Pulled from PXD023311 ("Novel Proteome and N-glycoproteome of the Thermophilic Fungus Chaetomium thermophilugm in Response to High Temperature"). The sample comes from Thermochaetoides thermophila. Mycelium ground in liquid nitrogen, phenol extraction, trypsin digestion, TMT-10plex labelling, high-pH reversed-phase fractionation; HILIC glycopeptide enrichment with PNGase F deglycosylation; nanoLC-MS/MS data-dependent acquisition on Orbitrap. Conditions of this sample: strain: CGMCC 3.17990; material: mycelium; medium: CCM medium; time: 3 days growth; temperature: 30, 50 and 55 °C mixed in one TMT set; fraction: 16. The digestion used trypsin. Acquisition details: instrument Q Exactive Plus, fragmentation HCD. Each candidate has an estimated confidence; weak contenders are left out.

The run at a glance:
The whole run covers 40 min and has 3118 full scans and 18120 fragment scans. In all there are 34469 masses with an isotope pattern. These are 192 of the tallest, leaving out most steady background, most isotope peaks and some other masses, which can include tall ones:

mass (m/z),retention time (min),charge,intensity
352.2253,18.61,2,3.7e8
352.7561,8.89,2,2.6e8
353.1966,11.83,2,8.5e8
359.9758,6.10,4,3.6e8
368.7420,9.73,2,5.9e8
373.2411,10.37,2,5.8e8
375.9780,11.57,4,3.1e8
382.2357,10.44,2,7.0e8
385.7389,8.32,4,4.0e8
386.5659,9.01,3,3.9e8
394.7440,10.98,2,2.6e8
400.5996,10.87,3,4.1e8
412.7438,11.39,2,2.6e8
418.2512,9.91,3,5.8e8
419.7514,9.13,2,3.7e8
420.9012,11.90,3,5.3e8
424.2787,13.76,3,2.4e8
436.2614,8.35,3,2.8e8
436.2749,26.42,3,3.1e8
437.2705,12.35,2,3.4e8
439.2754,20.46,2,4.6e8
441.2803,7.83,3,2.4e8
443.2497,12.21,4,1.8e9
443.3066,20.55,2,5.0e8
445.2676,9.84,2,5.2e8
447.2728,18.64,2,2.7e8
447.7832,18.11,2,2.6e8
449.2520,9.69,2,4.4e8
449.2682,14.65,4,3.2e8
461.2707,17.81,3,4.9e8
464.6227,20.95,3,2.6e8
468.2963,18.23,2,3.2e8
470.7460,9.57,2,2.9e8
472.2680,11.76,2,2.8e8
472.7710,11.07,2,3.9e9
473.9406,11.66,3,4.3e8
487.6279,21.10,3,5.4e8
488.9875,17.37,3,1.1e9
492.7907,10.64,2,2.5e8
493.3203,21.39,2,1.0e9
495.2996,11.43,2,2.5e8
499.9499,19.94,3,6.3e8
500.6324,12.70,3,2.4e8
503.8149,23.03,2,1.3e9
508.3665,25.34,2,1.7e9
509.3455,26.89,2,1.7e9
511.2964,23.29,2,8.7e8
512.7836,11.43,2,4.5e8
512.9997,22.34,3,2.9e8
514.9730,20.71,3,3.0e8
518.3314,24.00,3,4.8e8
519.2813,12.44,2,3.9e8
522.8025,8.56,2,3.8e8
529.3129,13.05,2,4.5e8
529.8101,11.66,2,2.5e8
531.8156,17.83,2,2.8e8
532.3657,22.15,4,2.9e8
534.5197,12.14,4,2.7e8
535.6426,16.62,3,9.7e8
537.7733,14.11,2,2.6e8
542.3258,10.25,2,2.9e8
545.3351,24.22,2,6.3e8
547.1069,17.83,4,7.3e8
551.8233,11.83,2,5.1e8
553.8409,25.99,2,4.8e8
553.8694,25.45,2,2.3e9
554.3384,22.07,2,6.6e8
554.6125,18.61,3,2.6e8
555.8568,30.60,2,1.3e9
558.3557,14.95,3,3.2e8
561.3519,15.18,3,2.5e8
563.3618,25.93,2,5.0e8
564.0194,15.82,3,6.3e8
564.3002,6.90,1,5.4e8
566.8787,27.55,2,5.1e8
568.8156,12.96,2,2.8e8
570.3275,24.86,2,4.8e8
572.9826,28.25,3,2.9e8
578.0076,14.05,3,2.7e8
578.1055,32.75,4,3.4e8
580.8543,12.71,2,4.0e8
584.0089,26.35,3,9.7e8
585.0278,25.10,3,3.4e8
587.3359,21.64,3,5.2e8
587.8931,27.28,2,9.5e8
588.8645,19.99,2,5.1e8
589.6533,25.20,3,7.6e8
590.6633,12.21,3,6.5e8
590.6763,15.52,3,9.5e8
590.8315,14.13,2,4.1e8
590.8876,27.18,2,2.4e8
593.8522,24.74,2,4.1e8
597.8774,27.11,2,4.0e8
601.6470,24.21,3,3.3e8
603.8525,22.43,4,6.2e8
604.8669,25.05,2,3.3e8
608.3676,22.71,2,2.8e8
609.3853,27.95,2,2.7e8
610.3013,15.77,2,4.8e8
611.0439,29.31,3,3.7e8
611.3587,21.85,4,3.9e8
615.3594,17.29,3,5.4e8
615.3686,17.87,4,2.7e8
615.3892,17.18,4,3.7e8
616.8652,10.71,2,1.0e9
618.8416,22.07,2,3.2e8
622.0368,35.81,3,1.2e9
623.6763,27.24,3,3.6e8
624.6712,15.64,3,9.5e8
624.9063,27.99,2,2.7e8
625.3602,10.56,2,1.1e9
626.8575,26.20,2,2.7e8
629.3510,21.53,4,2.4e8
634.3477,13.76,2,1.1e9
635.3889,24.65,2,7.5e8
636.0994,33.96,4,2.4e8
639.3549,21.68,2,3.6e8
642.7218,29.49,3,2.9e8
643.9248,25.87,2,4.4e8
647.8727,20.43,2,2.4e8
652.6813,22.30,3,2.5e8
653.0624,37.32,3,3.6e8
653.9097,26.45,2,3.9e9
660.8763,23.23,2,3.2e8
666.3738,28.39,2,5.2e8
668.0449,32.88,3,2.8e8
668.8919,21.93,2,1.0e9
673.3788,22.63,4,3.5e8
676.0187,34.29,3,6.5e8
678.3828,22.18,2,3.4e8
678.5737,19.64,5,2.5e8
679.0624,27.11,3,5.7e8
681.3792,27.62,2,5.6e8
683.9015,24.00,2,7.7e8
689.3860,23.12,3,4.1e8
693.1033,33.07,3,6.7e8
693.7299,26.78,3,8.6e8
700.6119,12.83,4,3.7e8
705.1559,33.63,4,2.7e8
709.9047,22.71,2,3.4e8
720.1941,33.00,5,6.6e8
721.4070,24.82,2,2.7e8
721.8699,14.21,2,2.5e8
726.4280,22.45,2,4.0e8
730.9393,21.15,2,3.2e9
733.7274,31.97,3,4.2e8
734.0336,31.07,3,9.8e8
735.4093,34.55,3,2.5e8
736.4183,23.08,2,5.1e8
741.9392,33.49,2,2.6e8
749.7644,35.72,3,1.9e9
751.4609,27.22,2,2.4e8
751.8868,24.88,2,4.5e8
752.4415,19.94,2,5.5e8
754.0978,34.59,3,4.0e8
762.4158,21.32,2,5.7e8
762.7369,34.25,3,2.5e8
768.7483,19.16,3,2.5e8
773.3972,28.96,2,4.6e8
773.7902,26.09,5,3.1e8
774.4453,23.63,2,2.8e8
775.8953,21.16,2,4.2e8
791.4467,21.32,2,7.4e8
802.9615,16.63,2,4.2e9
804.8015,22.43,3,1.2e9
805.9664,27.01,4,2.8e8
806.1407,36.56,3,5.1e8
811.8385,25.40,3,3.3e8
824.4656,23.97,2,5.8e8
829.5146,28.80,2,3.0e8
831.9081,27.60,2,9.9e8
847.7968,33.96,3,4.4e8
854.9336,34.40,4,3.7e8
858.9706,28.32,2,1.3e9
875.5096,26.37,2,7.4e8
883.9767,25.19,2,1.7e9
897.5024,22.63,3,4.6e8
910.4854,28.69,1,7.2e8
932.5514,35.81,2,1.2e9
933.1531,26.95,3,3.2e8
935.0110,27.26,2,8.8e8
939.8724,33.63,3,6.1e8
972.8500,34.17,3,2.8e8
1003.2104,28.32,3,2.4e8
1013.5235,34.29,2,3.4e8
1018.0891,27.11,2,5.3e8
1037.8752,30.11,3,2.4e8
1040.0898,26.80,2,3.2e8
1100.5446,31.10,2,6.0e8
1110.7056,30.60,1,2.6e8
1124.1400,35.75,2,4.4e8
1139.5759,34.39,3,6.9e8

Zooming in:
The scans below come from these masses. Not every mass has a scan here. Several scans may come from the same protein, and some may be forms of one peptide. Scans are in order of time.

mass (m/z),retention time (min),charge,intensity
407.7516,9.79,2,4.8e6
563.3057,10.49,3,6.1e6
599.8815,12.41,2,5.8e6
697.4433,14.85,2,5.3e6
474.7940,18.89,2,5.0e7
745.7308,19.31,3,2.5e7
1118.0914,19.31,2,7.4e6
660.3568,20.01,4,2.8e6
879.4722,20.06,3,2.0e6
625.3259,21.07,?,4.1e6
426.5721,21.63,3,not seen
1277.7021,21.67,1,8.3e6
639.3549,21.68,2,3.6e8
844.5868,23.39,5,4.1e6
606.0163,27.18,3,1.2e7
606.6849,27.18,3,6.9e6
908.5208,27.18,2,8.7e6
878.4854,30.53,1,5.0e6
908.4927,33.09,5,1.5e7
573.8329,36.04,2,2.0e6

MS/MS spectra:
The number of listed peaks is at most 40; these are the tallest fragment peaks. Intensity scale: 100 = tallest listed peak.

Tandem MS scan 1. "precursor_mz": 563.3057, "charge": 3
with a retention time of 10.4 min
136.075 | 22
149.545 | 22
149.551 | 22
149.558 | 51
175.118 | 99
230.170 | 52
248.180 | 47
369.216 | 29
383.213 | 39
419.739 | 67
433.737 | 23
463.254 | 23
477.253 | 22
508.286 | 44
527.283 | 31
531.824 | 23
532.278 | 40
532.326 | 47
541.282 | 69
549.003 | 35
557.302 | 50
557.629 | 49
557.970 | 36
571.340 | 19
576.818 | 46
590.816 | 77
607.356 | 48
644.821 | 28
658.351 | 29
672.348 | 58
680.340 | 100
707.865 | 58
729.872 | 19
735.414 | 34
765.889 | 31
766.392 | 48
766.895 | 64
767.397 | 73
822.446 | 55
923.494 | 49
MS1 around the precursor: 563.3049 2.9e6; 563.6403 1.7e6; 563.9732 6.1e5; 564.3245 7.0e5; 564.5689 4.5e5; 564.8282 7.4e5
Peak annotations: y1 +R at 175.12, y4 +YAV at 508.29, y5 +V at 607.36, y6 +Q at 735.41, y7 +S at 822.45, y8 +T at 923.49, y12^2 at 644.82, y13^2 +A at 680.34, b5 at 571.34, b6^2 +H(cam) at 383.21, b7^2 +T at 433.74, b8^2 +S at 477.25, b9^2 +Q at 541.28, b10^2 +V at 590.82, b11^2 +Y at 672.35, b12^2 +A at 707.87, b9-H2O^2 at 532.28, precursor-H2O^3 at 557.30, precursor-NH3^3 at 557.63, imm(Y) at 136.08, whole tag at 230.17
Ranked matches:
- (tmt)-VAGGGH(cam)TSQVYAVR - moderate, 75%
- anything else - very low, 25%
From: 40S ribosomal protein S16-like protein (CTHT_0054540, G0SBR7, Chaetomium thermophilum), if the peptide is right

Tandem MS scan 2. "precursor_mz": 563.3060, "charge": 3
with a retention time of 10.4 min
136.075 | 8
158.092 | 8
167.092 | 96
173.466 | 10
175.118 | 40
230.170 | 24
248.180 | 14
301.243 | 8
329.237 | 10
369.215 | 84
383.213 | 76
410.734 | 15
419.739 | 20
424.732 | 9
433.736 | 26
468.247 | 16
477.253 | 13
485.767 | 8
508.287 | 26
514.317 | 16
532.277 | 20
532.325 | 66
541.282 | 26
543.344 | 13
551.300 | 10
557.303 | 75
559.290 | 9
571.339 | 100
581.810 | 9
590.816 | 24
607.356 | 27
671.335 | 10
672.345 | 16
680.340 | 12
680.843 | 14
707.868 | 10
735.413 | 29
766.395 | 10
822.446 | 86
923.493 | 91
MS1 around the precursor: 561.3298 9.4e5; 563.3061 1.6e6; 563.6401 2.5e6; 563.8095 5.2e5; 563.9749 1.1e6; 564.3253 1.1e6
Peak annotations: y1 +R at 175.12, y4 +YAV at 508.29, y5 +V at 607.36, y6 +Q at 735.41, y7 +S at 822.45, y8 +T at 923.49, y9^2 +H(cam) at 559.29, y13^2 at 680.34, b1 +(tmt)-V at 329.24, b4 +AGG at 514.32, b5 +G at 571.34, b6^2 +H(cam) at 383.21, b7^2 +T at 433.74, b8^2 +S at 477.25, b9^2 +Q at 541.28, b10^2 +V at 590.82, b11^2 +Y at 672.35, b12^2 +A at 707.87, y1-NH3 at 158.09, y13-H2O^2 at 671.34, b7-H2O^2 at 424.73, b8-H2O^2 at 468.25, b9-H2O^2 at 532.28, b10-H2O^2 at 581.81, a1 at 301.24, a5 at 543.34, precursor-H2O^3 at 557.30, imm(Y) at 136.08, whole tag at 230.17, y13^2 isotope at 680.84
Ranked matches:
- (tmt)-VAGGGH(cam)TSQVYAVR - moderate, 75%
- anything else - very low, 25%
From: 40S ribosomal protein S16-like protein (CTHT_0054540, G0SBR7, Chaetomium thermophilum), if the peptide is right

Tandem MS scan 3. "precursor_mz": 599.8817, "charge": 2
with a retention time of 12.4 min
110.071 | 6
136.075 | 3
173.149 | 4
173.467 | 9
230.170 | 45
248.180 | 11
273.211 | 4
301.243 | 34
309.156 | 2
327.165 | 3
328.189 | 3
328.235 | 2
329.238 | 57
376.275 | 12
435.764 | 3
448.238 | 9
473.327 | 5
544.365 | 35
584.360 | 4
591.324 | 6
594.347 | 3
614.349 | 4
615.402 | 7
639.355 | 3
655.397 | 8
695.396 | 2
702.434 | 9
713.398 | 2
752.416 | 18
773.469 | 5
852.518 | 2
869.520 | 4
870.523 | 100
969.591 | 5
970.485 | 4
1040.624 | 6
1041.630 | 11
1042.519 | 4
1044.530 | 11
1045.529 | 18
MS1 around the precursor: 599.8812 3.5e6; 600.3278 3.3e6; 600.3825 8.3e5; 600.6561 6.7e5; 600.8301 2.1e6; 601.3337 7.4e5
Peak annotations: y1 +K(tmt) at 376.28, y3 +PA at 544.37, y4 +A at 615.40, y5 +S at 702.43, y6 +A at 773.47, y7 +P at 870.52, y7^2 at 435.76, b1 +(tmt)-V at 329.24, b4 +PAS at 584.36, b5 +A at 655.40, y7-H2O at 852.52, a1 at 301.24, int. PASA at 327.17, whole tag at 230.17
Ranked matches:
- (tmt)-VPASAPAK(tmt) - very high, 99%
From: Uncharacterized protein (CTHT_0062310, G0SE39, Chaetomium thermophilum)

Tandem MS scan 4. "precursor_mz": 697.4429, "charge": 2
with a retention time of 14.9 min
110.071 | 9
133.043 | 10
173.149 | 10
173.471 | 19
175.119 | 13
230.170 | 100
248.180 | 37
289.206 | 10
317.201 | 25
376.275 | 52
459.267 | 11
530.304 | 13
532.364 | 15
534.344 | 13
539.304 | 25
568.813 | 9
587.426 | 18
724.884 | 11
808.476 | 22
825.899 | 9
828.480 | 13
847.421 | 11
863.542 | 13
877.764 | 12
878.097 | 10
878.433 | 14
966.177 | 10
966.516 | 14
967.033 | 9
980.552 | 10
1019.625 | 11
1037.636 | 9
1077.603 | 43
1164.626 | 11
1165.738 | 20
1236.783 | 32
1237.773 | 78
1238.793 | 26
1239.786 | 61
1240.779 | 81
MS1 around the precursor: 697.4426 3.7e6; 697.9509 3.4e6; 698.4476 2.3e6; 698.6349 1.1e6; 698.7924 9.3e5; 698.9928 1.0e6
Peak annotations: none made
Ranked matches: not identified

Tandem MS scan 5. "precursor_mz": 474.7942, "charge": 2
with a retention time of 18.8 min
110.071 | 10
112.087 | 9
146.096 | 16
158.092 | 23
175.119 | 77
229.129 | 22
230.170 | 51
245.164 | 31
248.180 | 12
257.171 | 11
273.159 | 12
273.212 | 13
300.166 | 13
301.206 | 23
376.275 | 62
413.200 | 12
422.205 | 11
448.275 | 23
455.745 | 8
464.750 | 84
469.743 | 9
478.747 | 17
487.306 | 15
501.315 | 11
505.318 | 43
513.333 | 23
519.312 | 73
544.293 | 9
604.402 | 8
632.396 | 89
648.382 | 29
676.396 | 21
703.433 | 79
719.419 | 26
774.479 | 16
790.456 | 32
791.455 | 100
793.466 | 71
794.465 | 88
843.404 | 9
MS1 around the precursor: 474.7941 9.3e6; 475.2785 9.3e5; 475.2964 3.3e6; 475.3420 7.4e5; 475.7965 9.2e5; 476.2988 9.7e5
Peak annotations: y1 +R at 175.12, y5 at 501.32, y6 +F at 648.38, b1 +(tmt)-A at 301.21, b2 +F at 448.28, b3 +A at 519.31, b4 +L at 632.40, b5 +A at 703.43, y1-NH3 at 158.09, y2-NH3 at 229.13, y3-NH3 at 300.17, a1 at 273.21, a4 at 604.40, imm(R-NH3) at 112.09, whole tag at 230.17
Ranked matches:
- (tmt)-AFALAAR - very high, 99%
From: Uncharacterized protein (CTHT_0062310, G0SE39, Chaetomium thermophilum)

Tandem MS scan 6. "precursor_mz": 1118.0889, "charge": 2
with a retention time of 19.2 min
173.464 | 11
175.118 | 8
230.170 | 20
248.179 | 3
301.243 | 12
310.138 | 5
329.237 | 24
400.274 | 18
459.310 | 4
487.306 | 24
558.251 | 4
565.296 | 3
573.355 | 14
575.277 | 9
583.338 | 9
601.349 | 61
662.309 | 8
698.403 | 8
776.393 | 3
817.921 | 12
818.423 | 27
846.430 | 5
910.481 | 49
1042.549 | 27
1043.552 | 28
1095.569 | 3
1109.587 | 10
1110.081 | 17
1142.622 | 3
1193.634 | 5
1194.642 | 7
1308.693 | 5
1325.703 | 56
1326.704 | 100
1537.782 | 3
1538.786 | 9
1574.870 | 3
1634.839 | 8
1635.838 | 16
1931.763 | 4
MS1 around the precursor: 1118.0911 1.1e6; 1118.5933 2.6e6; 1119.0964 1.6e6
Peak annotations: y1 +R at 175.12, y5 at 575.28, y6 +S at 662.31, y8 +AI at 846.43, y10 +PV at 1042.55, y13 +PSV at 1325.70, y15 +PD at 1537.78, y16 +P at 1634.84, y16^2 at 817.92, b1 +(tmt)-V at 329.24, b2 +A at 400.27, b3 +S at 487.31, b4 +N at 601.35, b5 +P at 698.40, b7 +PD at 910.48, b10 +PSV at 1193.63, y5-NH3 at 558.25, b4-H2O at 583.34, a1 at 301.24, a3 at 459.31, a4 at 573.36, precursor-NH3^2 at 1109.59, int. PPD at 310.14, whole tag at 230.17, y10 isotope at 1043.55, precursor-NH3^2 isotope at 1110.08, b10 isotope at 1194.64
Ranked matches:
- (tmt)-VASNPPDPSVPVAISPSSER - very high, 99%
From: Aconitate hydratase, mitochondrial (CTHT_0062780, G0SE79, Chaetomium thermophilum)

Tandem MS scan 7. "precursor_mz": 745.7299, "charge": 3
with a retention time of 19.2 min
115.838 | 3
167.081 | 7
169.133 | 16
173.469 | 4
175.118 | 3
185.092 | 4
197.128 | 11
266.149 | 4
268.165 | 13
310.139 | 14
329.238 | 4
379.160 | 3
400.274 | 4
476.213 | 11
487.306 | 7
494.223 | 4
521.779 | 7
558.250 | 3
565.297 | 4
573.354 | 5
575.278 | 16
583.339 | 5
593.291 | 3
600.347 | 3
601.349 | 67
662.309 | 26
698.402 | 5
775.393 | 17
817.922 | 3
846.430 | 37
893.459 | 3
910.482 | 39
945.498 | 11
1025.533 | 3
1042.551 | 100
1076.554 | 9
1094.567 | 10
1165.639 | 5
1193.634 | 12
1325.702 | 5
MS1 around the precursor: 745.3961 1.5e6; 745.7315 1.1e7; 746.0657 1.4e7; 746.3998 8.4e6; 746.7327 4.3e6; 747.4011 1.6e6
The same neutral mass as scan 6, in a different charge state and at about the same time. The peaks in common include that scan's b10, y1, y5, y6, y8, y10, y13 and y16^2.
Peak annotations: y1 +R at 175.12, y5 at 575.28, y6 +S at 662.31, y7 +I at 775.39, y8 +A at 846.43, y9 +V at 945.50, y10 +P at 1042.55, y10^2 at 521.78, y13 +PSV at 1325.70, y16^2 +PPD at 817.92, b1 +(tmt)-V at 329.24, b2 +A at 400.27, b3 +S at 487.31, b4 +N at 601.35, b5 +P at 698.40, b7 +PD at 910.48, b9 +PS at 1094.57, b10 +V at 1193.63, y5-NH3 at 558.25, y10-NH3 at 1025.53, b4-H2O at 583.34, b7-NH3 at 893.46, b9-H2O at 1076.55, a4 at 573.35, a10 at 1165.64, int. PS-H2O at 167.08, int. VP-CO at 169.13, int. PS at 185.09, int. VP at 197.13, int. PVA at 268.17, int. PPD at 310.14, int. PPDPS at 494.22, int. PPDPSV at 593.29
Ranked matches:
- (tmt)-VASNPPDPSVPVAISPSSER - very high, 99%
From: Aconitate hydratase, mitochondrial (CTHT_0062780, G0SE79, Chaetomium thermophilum)

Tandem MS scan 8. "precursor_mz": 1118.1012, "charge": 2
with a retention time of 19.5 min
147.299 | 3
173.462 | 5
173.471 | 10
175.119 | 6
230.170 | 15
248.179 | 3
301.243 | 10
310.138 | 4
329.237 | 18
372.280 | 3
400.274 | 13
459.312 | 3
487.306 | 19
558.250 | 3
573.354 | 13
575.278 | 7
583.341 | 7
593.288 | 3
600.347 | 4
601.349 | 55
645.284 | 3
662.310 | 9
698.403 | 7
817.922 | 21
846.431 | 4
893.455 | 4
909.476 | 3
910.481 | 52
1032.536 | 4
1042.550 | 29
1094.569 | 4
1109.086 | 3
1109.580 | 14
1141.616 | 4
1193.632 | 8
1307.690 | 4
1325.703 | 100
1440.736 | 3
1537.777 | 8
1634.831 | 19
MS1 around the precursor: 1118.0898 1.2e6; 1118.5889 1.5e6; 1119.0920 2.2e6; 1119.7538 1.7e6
The same neutral mass as scan 7, in a different charge state and at about the same time. The peaks in common include scan 7's b10, y1, y5, y6, y8, y10, y13 and y16^2.
Peak annotations: y1 +R at 175.12, y5 at 575.28, y6 +S at 662.31, y8 +AI at 846.43, y10 +PV at 1042.55, y11 +V at 1141.62, y13 +PS at 1325.70, y14 +D at 1440.74, y15 +P at 1537.78, y16 +P at 1634.83, y16^2 at 817.92, b1 +(tmt)-V at 329.24, b2 +A at 400.27, b3 +S at 487.31, b4 +N at 601.35, b5 +P at 698.40, b7 +PD at 910.48, b9 +PS at 1094.57, b10 +V at 1193.63, y5-NH3 at 558.25, y6-NH3 at 645.28, y13-H2O at 1307.69, b4-H2O at 583.34, b7-NH3 at 893.46, a1 at 301.24, a2 at 372.28, a3 at 459.31, a4 at 573.35, precursor-H2O^2 at 1109.09, precursor-NH3^2 at 1109.58, int. PPD at 310.14, int. PPDPSV at 593.29, whole tag at 230.17
Ranked matches:
- (tmt)-VASNPPDPSVPVAISPSSER - high, 90%
From: Aconitate hydratase, mitochondrial (CTHT_0062780, G0SE79, Chaetomium thermophilum)

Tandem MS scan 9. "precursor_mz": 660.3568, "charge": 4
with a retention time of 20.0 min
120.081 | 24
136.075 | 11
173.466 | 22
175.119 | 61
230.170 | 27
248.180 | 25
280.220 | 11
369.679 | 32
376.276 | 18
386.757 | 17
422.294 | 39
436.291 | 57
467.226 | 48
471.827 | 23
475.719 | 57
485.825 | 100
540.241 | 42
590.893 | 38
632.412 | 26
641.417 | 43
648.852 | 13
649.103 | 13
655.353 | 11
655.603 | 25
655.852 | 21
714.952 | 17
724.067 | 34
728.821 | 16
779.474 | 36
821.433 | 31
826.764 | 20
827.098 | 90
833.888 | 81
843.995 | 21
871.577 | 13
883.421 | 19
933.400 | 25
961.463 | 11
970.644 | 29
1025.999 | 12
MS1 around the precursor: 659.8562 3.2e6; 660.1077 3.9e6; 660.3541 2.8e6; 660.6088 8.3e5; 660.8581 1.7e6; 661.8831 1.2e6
Peak annotations: y1 +R at 175.12, y3 +YE at 467.23, y5^2 +RD at 369.68, y7^2 +PD at 475.72, y8^2 +E at 540.24, y11^2 +TFE at 728.82, y13^2 +PL at 833.89, y14^2 +V at 883.42, y16^2 +GV at 961.46, b3^2 +(tmt)-K(tmt)QG at 386.76, b4 +V at 871.58, b4^2 at 436.29, b5 +V at 970.64, b5^2 at 485.83, b7^2 +PL at 590.89, b8^2 +T at 641.42, b9^2 +F at 714.95, b10^2 +E at 779.47, b11^2 +E at 844.00, b15^3 at 724.07, b17^3 +YE at 821.43, y7-NH3 at 933.40, b8-H2O^2 at 632.41, precursor-H2O^4 at 655.35, precursor-NH3^4 at 655.60, imm(F) at 120.08, imm(Y) at 136.08, whole tag at 230.17, precursor-NH3^4 isotope at 655.85
Ranked matches:
- (tmt)-K(tmt)QGVVPLTFEEPDRDYER selected as M+2 - very high, 99%
From: Aconitate hydratase, mitochondrial (CTHT_0062780, G0SE79, Chaetomium thermophilum)

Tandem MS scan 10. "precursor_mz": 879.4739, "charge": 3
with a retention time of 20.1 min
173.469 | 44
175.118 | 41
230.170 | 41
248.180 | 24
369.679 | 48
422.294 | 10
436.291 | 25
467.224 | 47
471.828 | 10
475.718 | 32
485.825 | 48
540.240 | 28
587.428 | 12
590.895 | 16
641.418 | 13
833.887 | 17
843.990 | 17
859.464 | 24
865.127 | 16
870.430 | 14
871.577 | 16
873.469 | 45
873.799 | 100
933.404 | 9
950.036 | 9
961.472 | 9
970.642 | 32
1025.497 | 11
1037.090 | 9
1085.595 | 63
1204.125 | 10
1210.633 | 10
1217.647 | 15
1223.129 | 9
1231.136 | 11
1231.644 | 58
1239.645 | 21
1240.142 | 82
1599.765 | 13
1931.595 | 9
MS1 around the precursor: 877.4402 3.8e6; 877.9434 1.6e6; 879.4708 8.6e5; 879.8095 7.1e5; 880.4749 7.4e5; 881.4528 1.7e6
Peak annotations: y1 +R at 175.12, y3 +YE at 467.22, y5^2 +RD at 369.68, y7^2 +PD at 475.72, y8^2 +E at 540.24, y13^2 at 833.89, y16^2 +GVV at 961.47, y17^2 +Q at 1025.50, b1 +(tmt)-K(tmt) at 587.43, b4 +QGV at 871.58, b4^2 at 436.29, b5 +V at 970.64, b5^2 at 485.83, b7^2 +PL at 590.90, b8^2 +T at 641.42, b11^2 +FEE at 843.99, b13^2 +PD at 950.04, b15^2 +RD at 1085.60, b17^2 +YE at 1231.64, y7-NH3 at 933.40, b17-NH3^2 at 1223.13, precursor-H2O^3 at 873.47, precursor-NH3^3 at 873.80, whole tag at 230.17
Ranked matches:
- (tmt)-K(tmt)QGVVPLTFEEPDRDYER - very high, 99%
From: Aconitate hydratase, mitochondrial (CTHT_0062780, G0SE79, Chaetomium thermophilum)

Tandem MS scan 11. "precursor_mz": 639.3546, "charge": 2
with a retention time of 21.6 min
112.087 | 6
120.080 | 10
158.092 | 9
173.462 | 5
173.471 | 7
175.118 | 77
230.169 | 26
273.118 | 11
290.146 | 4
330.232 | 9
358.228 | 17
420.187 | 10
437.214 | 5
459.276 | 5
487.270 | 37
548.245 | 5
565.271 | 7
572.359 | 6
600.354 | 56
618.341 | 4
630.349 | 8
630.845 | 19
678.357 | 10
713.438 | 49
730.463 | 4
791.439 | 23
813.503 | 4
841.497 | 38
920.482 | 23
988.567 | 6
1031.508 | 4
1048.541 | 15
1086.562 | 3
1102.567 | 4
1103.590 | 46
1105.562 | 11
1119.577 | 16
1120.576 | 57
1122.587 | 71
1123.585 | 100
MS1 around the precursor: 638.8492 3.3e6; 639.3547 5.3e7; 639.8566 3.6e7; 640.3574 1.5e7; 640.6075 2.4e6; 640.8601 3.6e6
Peak annotations: y1 +R at 175.12, y2 +D at 290.15, y3 +F at 437.21, y4 +Q at 565.27, y5 +I at 678.36, y6 +L at 791.44, y7 +E at 920.48, b1 +(tmt)-Q at 358.23, b2 +E at 487.27, b3 +L at 600.35, b4 +I at 713.44, b5 +Q at 841.50, b6 +F at 988.57, b7 +D at 1103.59, y1-NH3 at 158.09, y2-NH3 at 273.12, y3-NH3 at 420.19, y4-NH3 at 548.25, b7-NH3 at 1086.56, a1 at 330.23, a2 at 459.28, a3 at 572.36, a5 at 813.50, precursor-H2O^2 at 630.35, precursor-NH3^2 at 630.85, imm(R-NH3) at 112.09, imm(F) at 120.08, whole tag at 230.17
Ranked matches:
- (tmt)-QELIQFDR - very high, 99%
From: 40S ribosomal protein S16-like protein (CTHT_0054540, G0SBR7, Chaetomium thermophilum)

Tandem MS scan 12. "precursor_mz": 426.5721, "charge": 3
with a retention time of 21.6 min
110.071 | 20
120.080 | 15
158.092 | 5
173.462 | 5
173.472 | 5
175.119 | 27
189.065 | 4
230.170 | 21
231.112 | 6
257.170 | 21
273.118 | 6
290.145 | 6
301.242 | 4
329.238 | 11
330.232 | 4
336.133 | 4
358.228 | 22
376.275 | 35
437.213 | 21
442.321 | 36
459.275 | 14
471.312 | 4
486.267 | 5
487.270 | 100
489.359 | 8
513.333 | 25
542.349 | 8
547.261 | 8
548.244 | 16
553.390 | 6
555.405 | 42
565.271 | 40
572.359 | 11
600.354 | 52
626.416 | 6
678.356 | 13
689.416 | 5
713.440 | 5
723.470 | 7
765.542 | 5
Same neutral mass as scan 11, in a different charge state and at about the same time. The peaks in common include scan 11's b2, b3, b4, y1, y2, y3, y4 and y5.
Peak annotations: y1 +R at 175.12, y2 +D at 290.15, y3 +F at 437.21, y4 +Q at 565.27, y5 +I at 678.36, b1 +(tmt)-Q at 358.23, b2 +E at 487.27, b3 +L at 600.35, b4 +I at 713.44, y1-NH3 at 158.09, y2-NH3 at 273.12, y4-H2O at 547.26, y4-NH3 at 548.24, a1 at 330.23, a2 at 459.28, a3 at 572.36, imm(F) at 120.08, whole tag at 230.17
Ranked matches:
- (tmt)-QELIQFDR - very high, 99%
From: 40S ribosomal protein S16-like protein (CTHT_0054540, G0SBR7, Chaetomium thermophilum)

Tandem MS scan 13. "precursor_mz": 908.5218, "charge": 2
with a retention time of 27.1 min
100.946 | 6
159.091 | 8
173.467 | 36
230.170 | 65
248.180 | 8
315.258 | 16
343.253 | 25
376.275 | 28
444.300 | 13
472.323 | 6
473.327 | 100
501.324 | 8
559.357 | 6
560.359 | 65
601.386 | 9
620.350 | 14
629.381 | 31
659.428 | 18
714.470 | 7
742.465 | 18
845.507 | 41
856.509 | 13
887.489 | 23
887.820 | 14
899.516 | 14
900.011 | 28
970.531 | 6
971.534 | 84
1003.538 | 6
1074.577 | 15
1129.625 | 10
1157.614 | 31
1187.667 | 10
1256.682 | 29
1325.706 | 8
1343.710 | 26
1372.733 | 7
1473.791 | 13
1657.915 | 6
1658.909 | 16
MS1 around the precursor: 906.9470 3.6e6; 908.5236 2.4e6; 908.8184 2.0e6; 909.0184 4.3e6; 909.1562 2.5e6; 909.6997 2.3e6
Peak annotations: y1 +K(tmt) at 376.28, y2 +P at 473.33, y3 +S at 560.36, y4 +V at 659.43, y5 +W at 845.51, y7 +ND at 1074.58, y8 +L at 1187.67, y10 +GQ at 1372.73, y11 +T at 1473.79, b1 +(tmt)-L at 343.25, b2 +T at 444.30, b3 +G at 501.32, b4 +Q at 629.38, b5 +L at 742.47, b6 +N at 856.51, b7 +D at 971.53, b8 +W at 1157.61, b9 +V at 1256.68, b10 +S at 1343.71, b10-H2O at 1325.71, a1 at 315.26, a4 at 601.39, a5 at 714.47, a8 at 1129.63, precursor-H2O^2 at 899.52, precursor-NH3^2 at 900.01, imm(W) at 159.09, whole tag at 230.17
Ranked matches:
- (tmt)-LTGQLNDWVSPK(tmt) - very high, 99%
From: Aconitate hydratase, mitochondrial (CTHT_0062780, G0SE79, Chaetomium thermophilum)

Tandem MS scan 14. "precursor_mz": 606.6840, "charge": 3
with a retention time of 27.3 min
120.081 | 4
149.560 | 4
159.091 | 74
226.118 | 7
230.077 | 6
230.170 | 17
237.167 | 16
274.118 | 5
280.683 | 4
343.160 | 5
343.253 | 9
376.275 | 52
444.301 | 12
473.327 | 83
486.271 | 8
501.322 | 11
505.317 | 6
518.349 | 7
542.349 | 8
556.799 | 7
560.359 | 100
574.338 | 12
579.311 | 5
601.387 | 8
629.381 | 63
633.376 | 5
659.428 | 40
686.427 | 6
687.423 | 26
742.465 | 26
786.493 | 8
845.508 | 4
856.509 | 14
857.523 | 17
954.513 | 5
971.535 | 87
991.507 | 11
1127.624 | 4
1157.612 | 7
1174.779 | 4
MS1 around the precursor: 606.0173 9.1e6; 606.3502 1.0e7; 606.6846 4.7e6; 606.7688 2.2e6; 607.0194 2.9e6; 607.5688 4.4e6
Peak annotations: y1 +K(tmt) at 376.28, y2 +P at 473.33, y2^2 at 237.17, y3 +S at 560.36, y3^2 at 280.68, y4 +V at 659.43, y5 +W at 845.51, b1 +(tmt)-L at 343.25, b2 +T at 444.30, b3 +G at 501.32, b4 +Q at 629.38, b5 +L at 742.47, b6 +N at 856.51, b7 +D at 971.54, b8 +W at 1157.61, y3-H2O at 542.35, b7-NH3 at 954.51, a4 at 601.39, int. ND at 230.08, int. LND at 343.16, imm(W) at 159.09, whole tag at 230.17
Ranked matches:
- (tmt)-LTGQLNDWVSPK(tmt) selected as M+2 - very high, 99%
From: Aconitate hydratase, mitochondrial (CTHT_0062780, G0SE79, Chaetomium thermophilum)

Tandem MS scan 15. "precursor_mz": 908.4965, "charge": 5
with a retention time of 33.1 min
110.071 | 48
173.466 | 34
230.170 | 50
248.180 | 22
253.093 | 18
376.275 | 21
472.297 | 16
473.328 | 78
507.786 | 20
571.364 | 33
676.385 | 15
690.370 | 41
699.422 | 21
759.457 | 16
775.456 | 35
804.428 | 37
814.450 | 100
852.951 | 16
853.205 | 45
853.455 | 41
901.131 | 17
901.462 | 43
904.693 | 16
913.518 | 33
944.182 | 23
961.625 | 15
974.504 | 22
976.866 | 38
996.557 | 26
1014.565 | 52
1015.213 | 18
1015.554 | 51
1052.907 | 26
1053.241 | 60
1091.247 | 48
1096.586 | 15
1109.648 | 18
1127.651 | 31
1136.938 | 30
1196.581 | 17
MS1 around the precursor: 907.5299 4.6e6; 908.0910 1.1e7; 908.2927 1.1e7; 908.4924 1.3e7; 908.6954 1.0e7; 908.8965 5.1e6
Peak annotations: y1 +K(tmt) at 376.28, y2 +P at 473.33, y4 +MK(tmt) at 961.63, y23^3 at 976.87, y24^3 +D at 1015.21, y25^3 +L at 1052.91, y26^3 +D at 1091.25, y27^3 +H at 1136.94, b2 +(tmt)-EI at 472.30, b3 +V at 571.36, b4 +Q at 699.42, b5 +D at 814.45, b6 +V at 913.52, b7 +T at 1014.57, b8 +L at 1127.65, b10^2 +HD at 690.37, b12^2 +LD at 804.43, b23^3 at 901.13, b7-H2O at 996.56, b8-H2O at 1109.65, int. HD at 253.09, imm(H) at 110.07, whole tag at 230.17, b23^3 isotope at 901.46, y24^3 isotope at 1015.55, y25^3 isotope at 1053.24
Ranked matches:
- (tmt)-EIVQDVTLHDLDVANARPQGGQDIISMMGQLMK(tmt)PK(tmt) selected as M+3 - high, 85%
- anything else - very low, 15%
From: RuvB-like helicase (CTHT_0006820, G0RYI5, Chaetomium thermophilum)

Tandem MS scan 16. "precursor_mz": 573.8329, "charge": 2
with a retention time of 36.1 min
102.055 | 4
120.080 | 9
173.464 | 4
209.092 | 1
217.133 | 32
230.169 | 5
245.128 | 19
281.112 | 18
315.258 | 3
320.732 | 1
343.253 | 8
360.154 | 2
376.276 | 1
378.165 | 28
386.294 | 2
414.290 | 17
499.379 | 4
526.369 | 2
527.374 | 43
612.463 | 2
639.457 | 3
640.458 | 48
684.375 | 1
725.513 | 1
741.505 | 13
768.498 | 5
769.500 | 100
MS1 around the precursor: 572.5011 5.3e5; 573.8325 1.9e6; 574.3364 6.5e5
Peak annotations: y2 +FD at 281.11, y3 +P at 378.17, b1 +(tmt)-L at 343.25, b2 +A at 414.29, b3 +L at 527.37, b4 +L at 640.46, b5 +E at 769.50, y3-H2O at 360.15, a1 at 315.26, a2 at 386.29, a3 at 499.38, a4 at 612.46, a5 at 741.51, int. PF-CO at 217.13, int. PF at 245.13, imm(E) at 102.06, imm(F) at 120.08, whole tag at 230.17
Ranked matches:
- (tmt)-LALLEPFD - very high, 99%
From: Aconitate hydratase, mitochondrial (CTHT_0062780, G0SE79, Chaetomium thermophilum)

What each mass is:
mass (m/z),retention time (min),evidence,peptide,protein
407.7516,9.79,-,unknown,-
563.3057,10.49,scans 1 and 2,(tmt)-VAGGGH(cam)TSQVYAVR (uncertain),"40S ribosomal protein S16-like protein (G0SBR7), if the peptide is right"
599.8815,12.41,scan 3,(tmt)-VPASAPAK(tmt),Uncharacterized protein (G0SE39)
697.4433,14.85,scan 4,unknown,-
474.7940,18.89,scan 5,(tmt)-AFALAAR,Uncharacterized protein (G0SE39)
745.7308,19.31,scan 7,(tmt)-VASNPPDPSVPVAISPSSER,"Aconitate hydratase, mitochondrial (G0SE79)"
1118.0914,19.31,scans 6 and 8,(tmt)-VASNPPDPSVPVAISPSSER,"Aconitate hydratase, mitochondrial (G0SE79)"
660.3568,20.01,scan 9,(tmt)-K(tmt)QGVVPLTFEEPDRDYER selected as M+2,"Aconitate hydratase, mitochondrial (G0SE79)"
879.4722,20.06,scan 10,(tmt)-K(tmt)QGVVPLTFEEPDRDYER,"Aconitate hydratase, mitochondrial (G0SE79)"
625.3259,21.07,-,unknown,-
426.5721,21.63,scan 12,(tmt)-QELIQFDR,40S ribosomal protein S16-like protein (G0SBR7)
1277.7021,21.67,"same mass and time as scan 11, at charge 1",(tmt)-QELIQFDR,40S ribosomal protein S16-like protein (G0SBR7)
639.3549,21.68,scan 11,(tmt)-QELIQFDR,40S ribosomal protein S16-like protein (G0SBR7)
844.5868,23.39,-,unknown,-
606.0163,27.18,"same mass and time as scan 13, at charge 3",(tmt)-LTGQLNDWVSPK(tmt),"Aconitate hydratase, mitochondrial (G0SE79)"
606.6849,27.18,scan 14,(tmt)-LTGQLNDWVSPK(tmt) selected as M+2,"Aconitate hydratase, mitochondrial (G0SE79)"
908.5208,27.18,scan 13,(tmt)-LTGQLNDWVSPK(tmt),"Aconitate hydratase, mitochondrial (G0SE79)"
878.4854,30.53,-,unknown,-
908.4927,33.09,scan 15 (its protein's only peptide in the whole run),(tmt)-EIVQDVTLHDLDVANARPQGGQDIISMMGQLMK(tmt)PK(tmt) selected as M+3,RuvB-like helicase (G0RYI5) (rests on one peptide)
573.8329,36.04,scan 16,(tmt)-LALLEPFD,"Aconitate hydratase, mitochondrial (G0SE79)"

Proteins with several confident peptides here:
- Scans 3 and 5: 2 peptides of Uncharacterized protein (CTHT_0062310, G0SE39, Chaetomium thermophilum). These scans cover residues 135-141 and 285-292 of its 401 residues.
- Scans 6, 7, 8, 9, 10, 13, 14 and 16: 4 peptides of Aconitate hydratase, mitochondrial (CTHT_0062780, G0SE79, Chaetomium thermophilum). These scans cover residues 244-255, 569-596 and 726-743 of its 812 residues.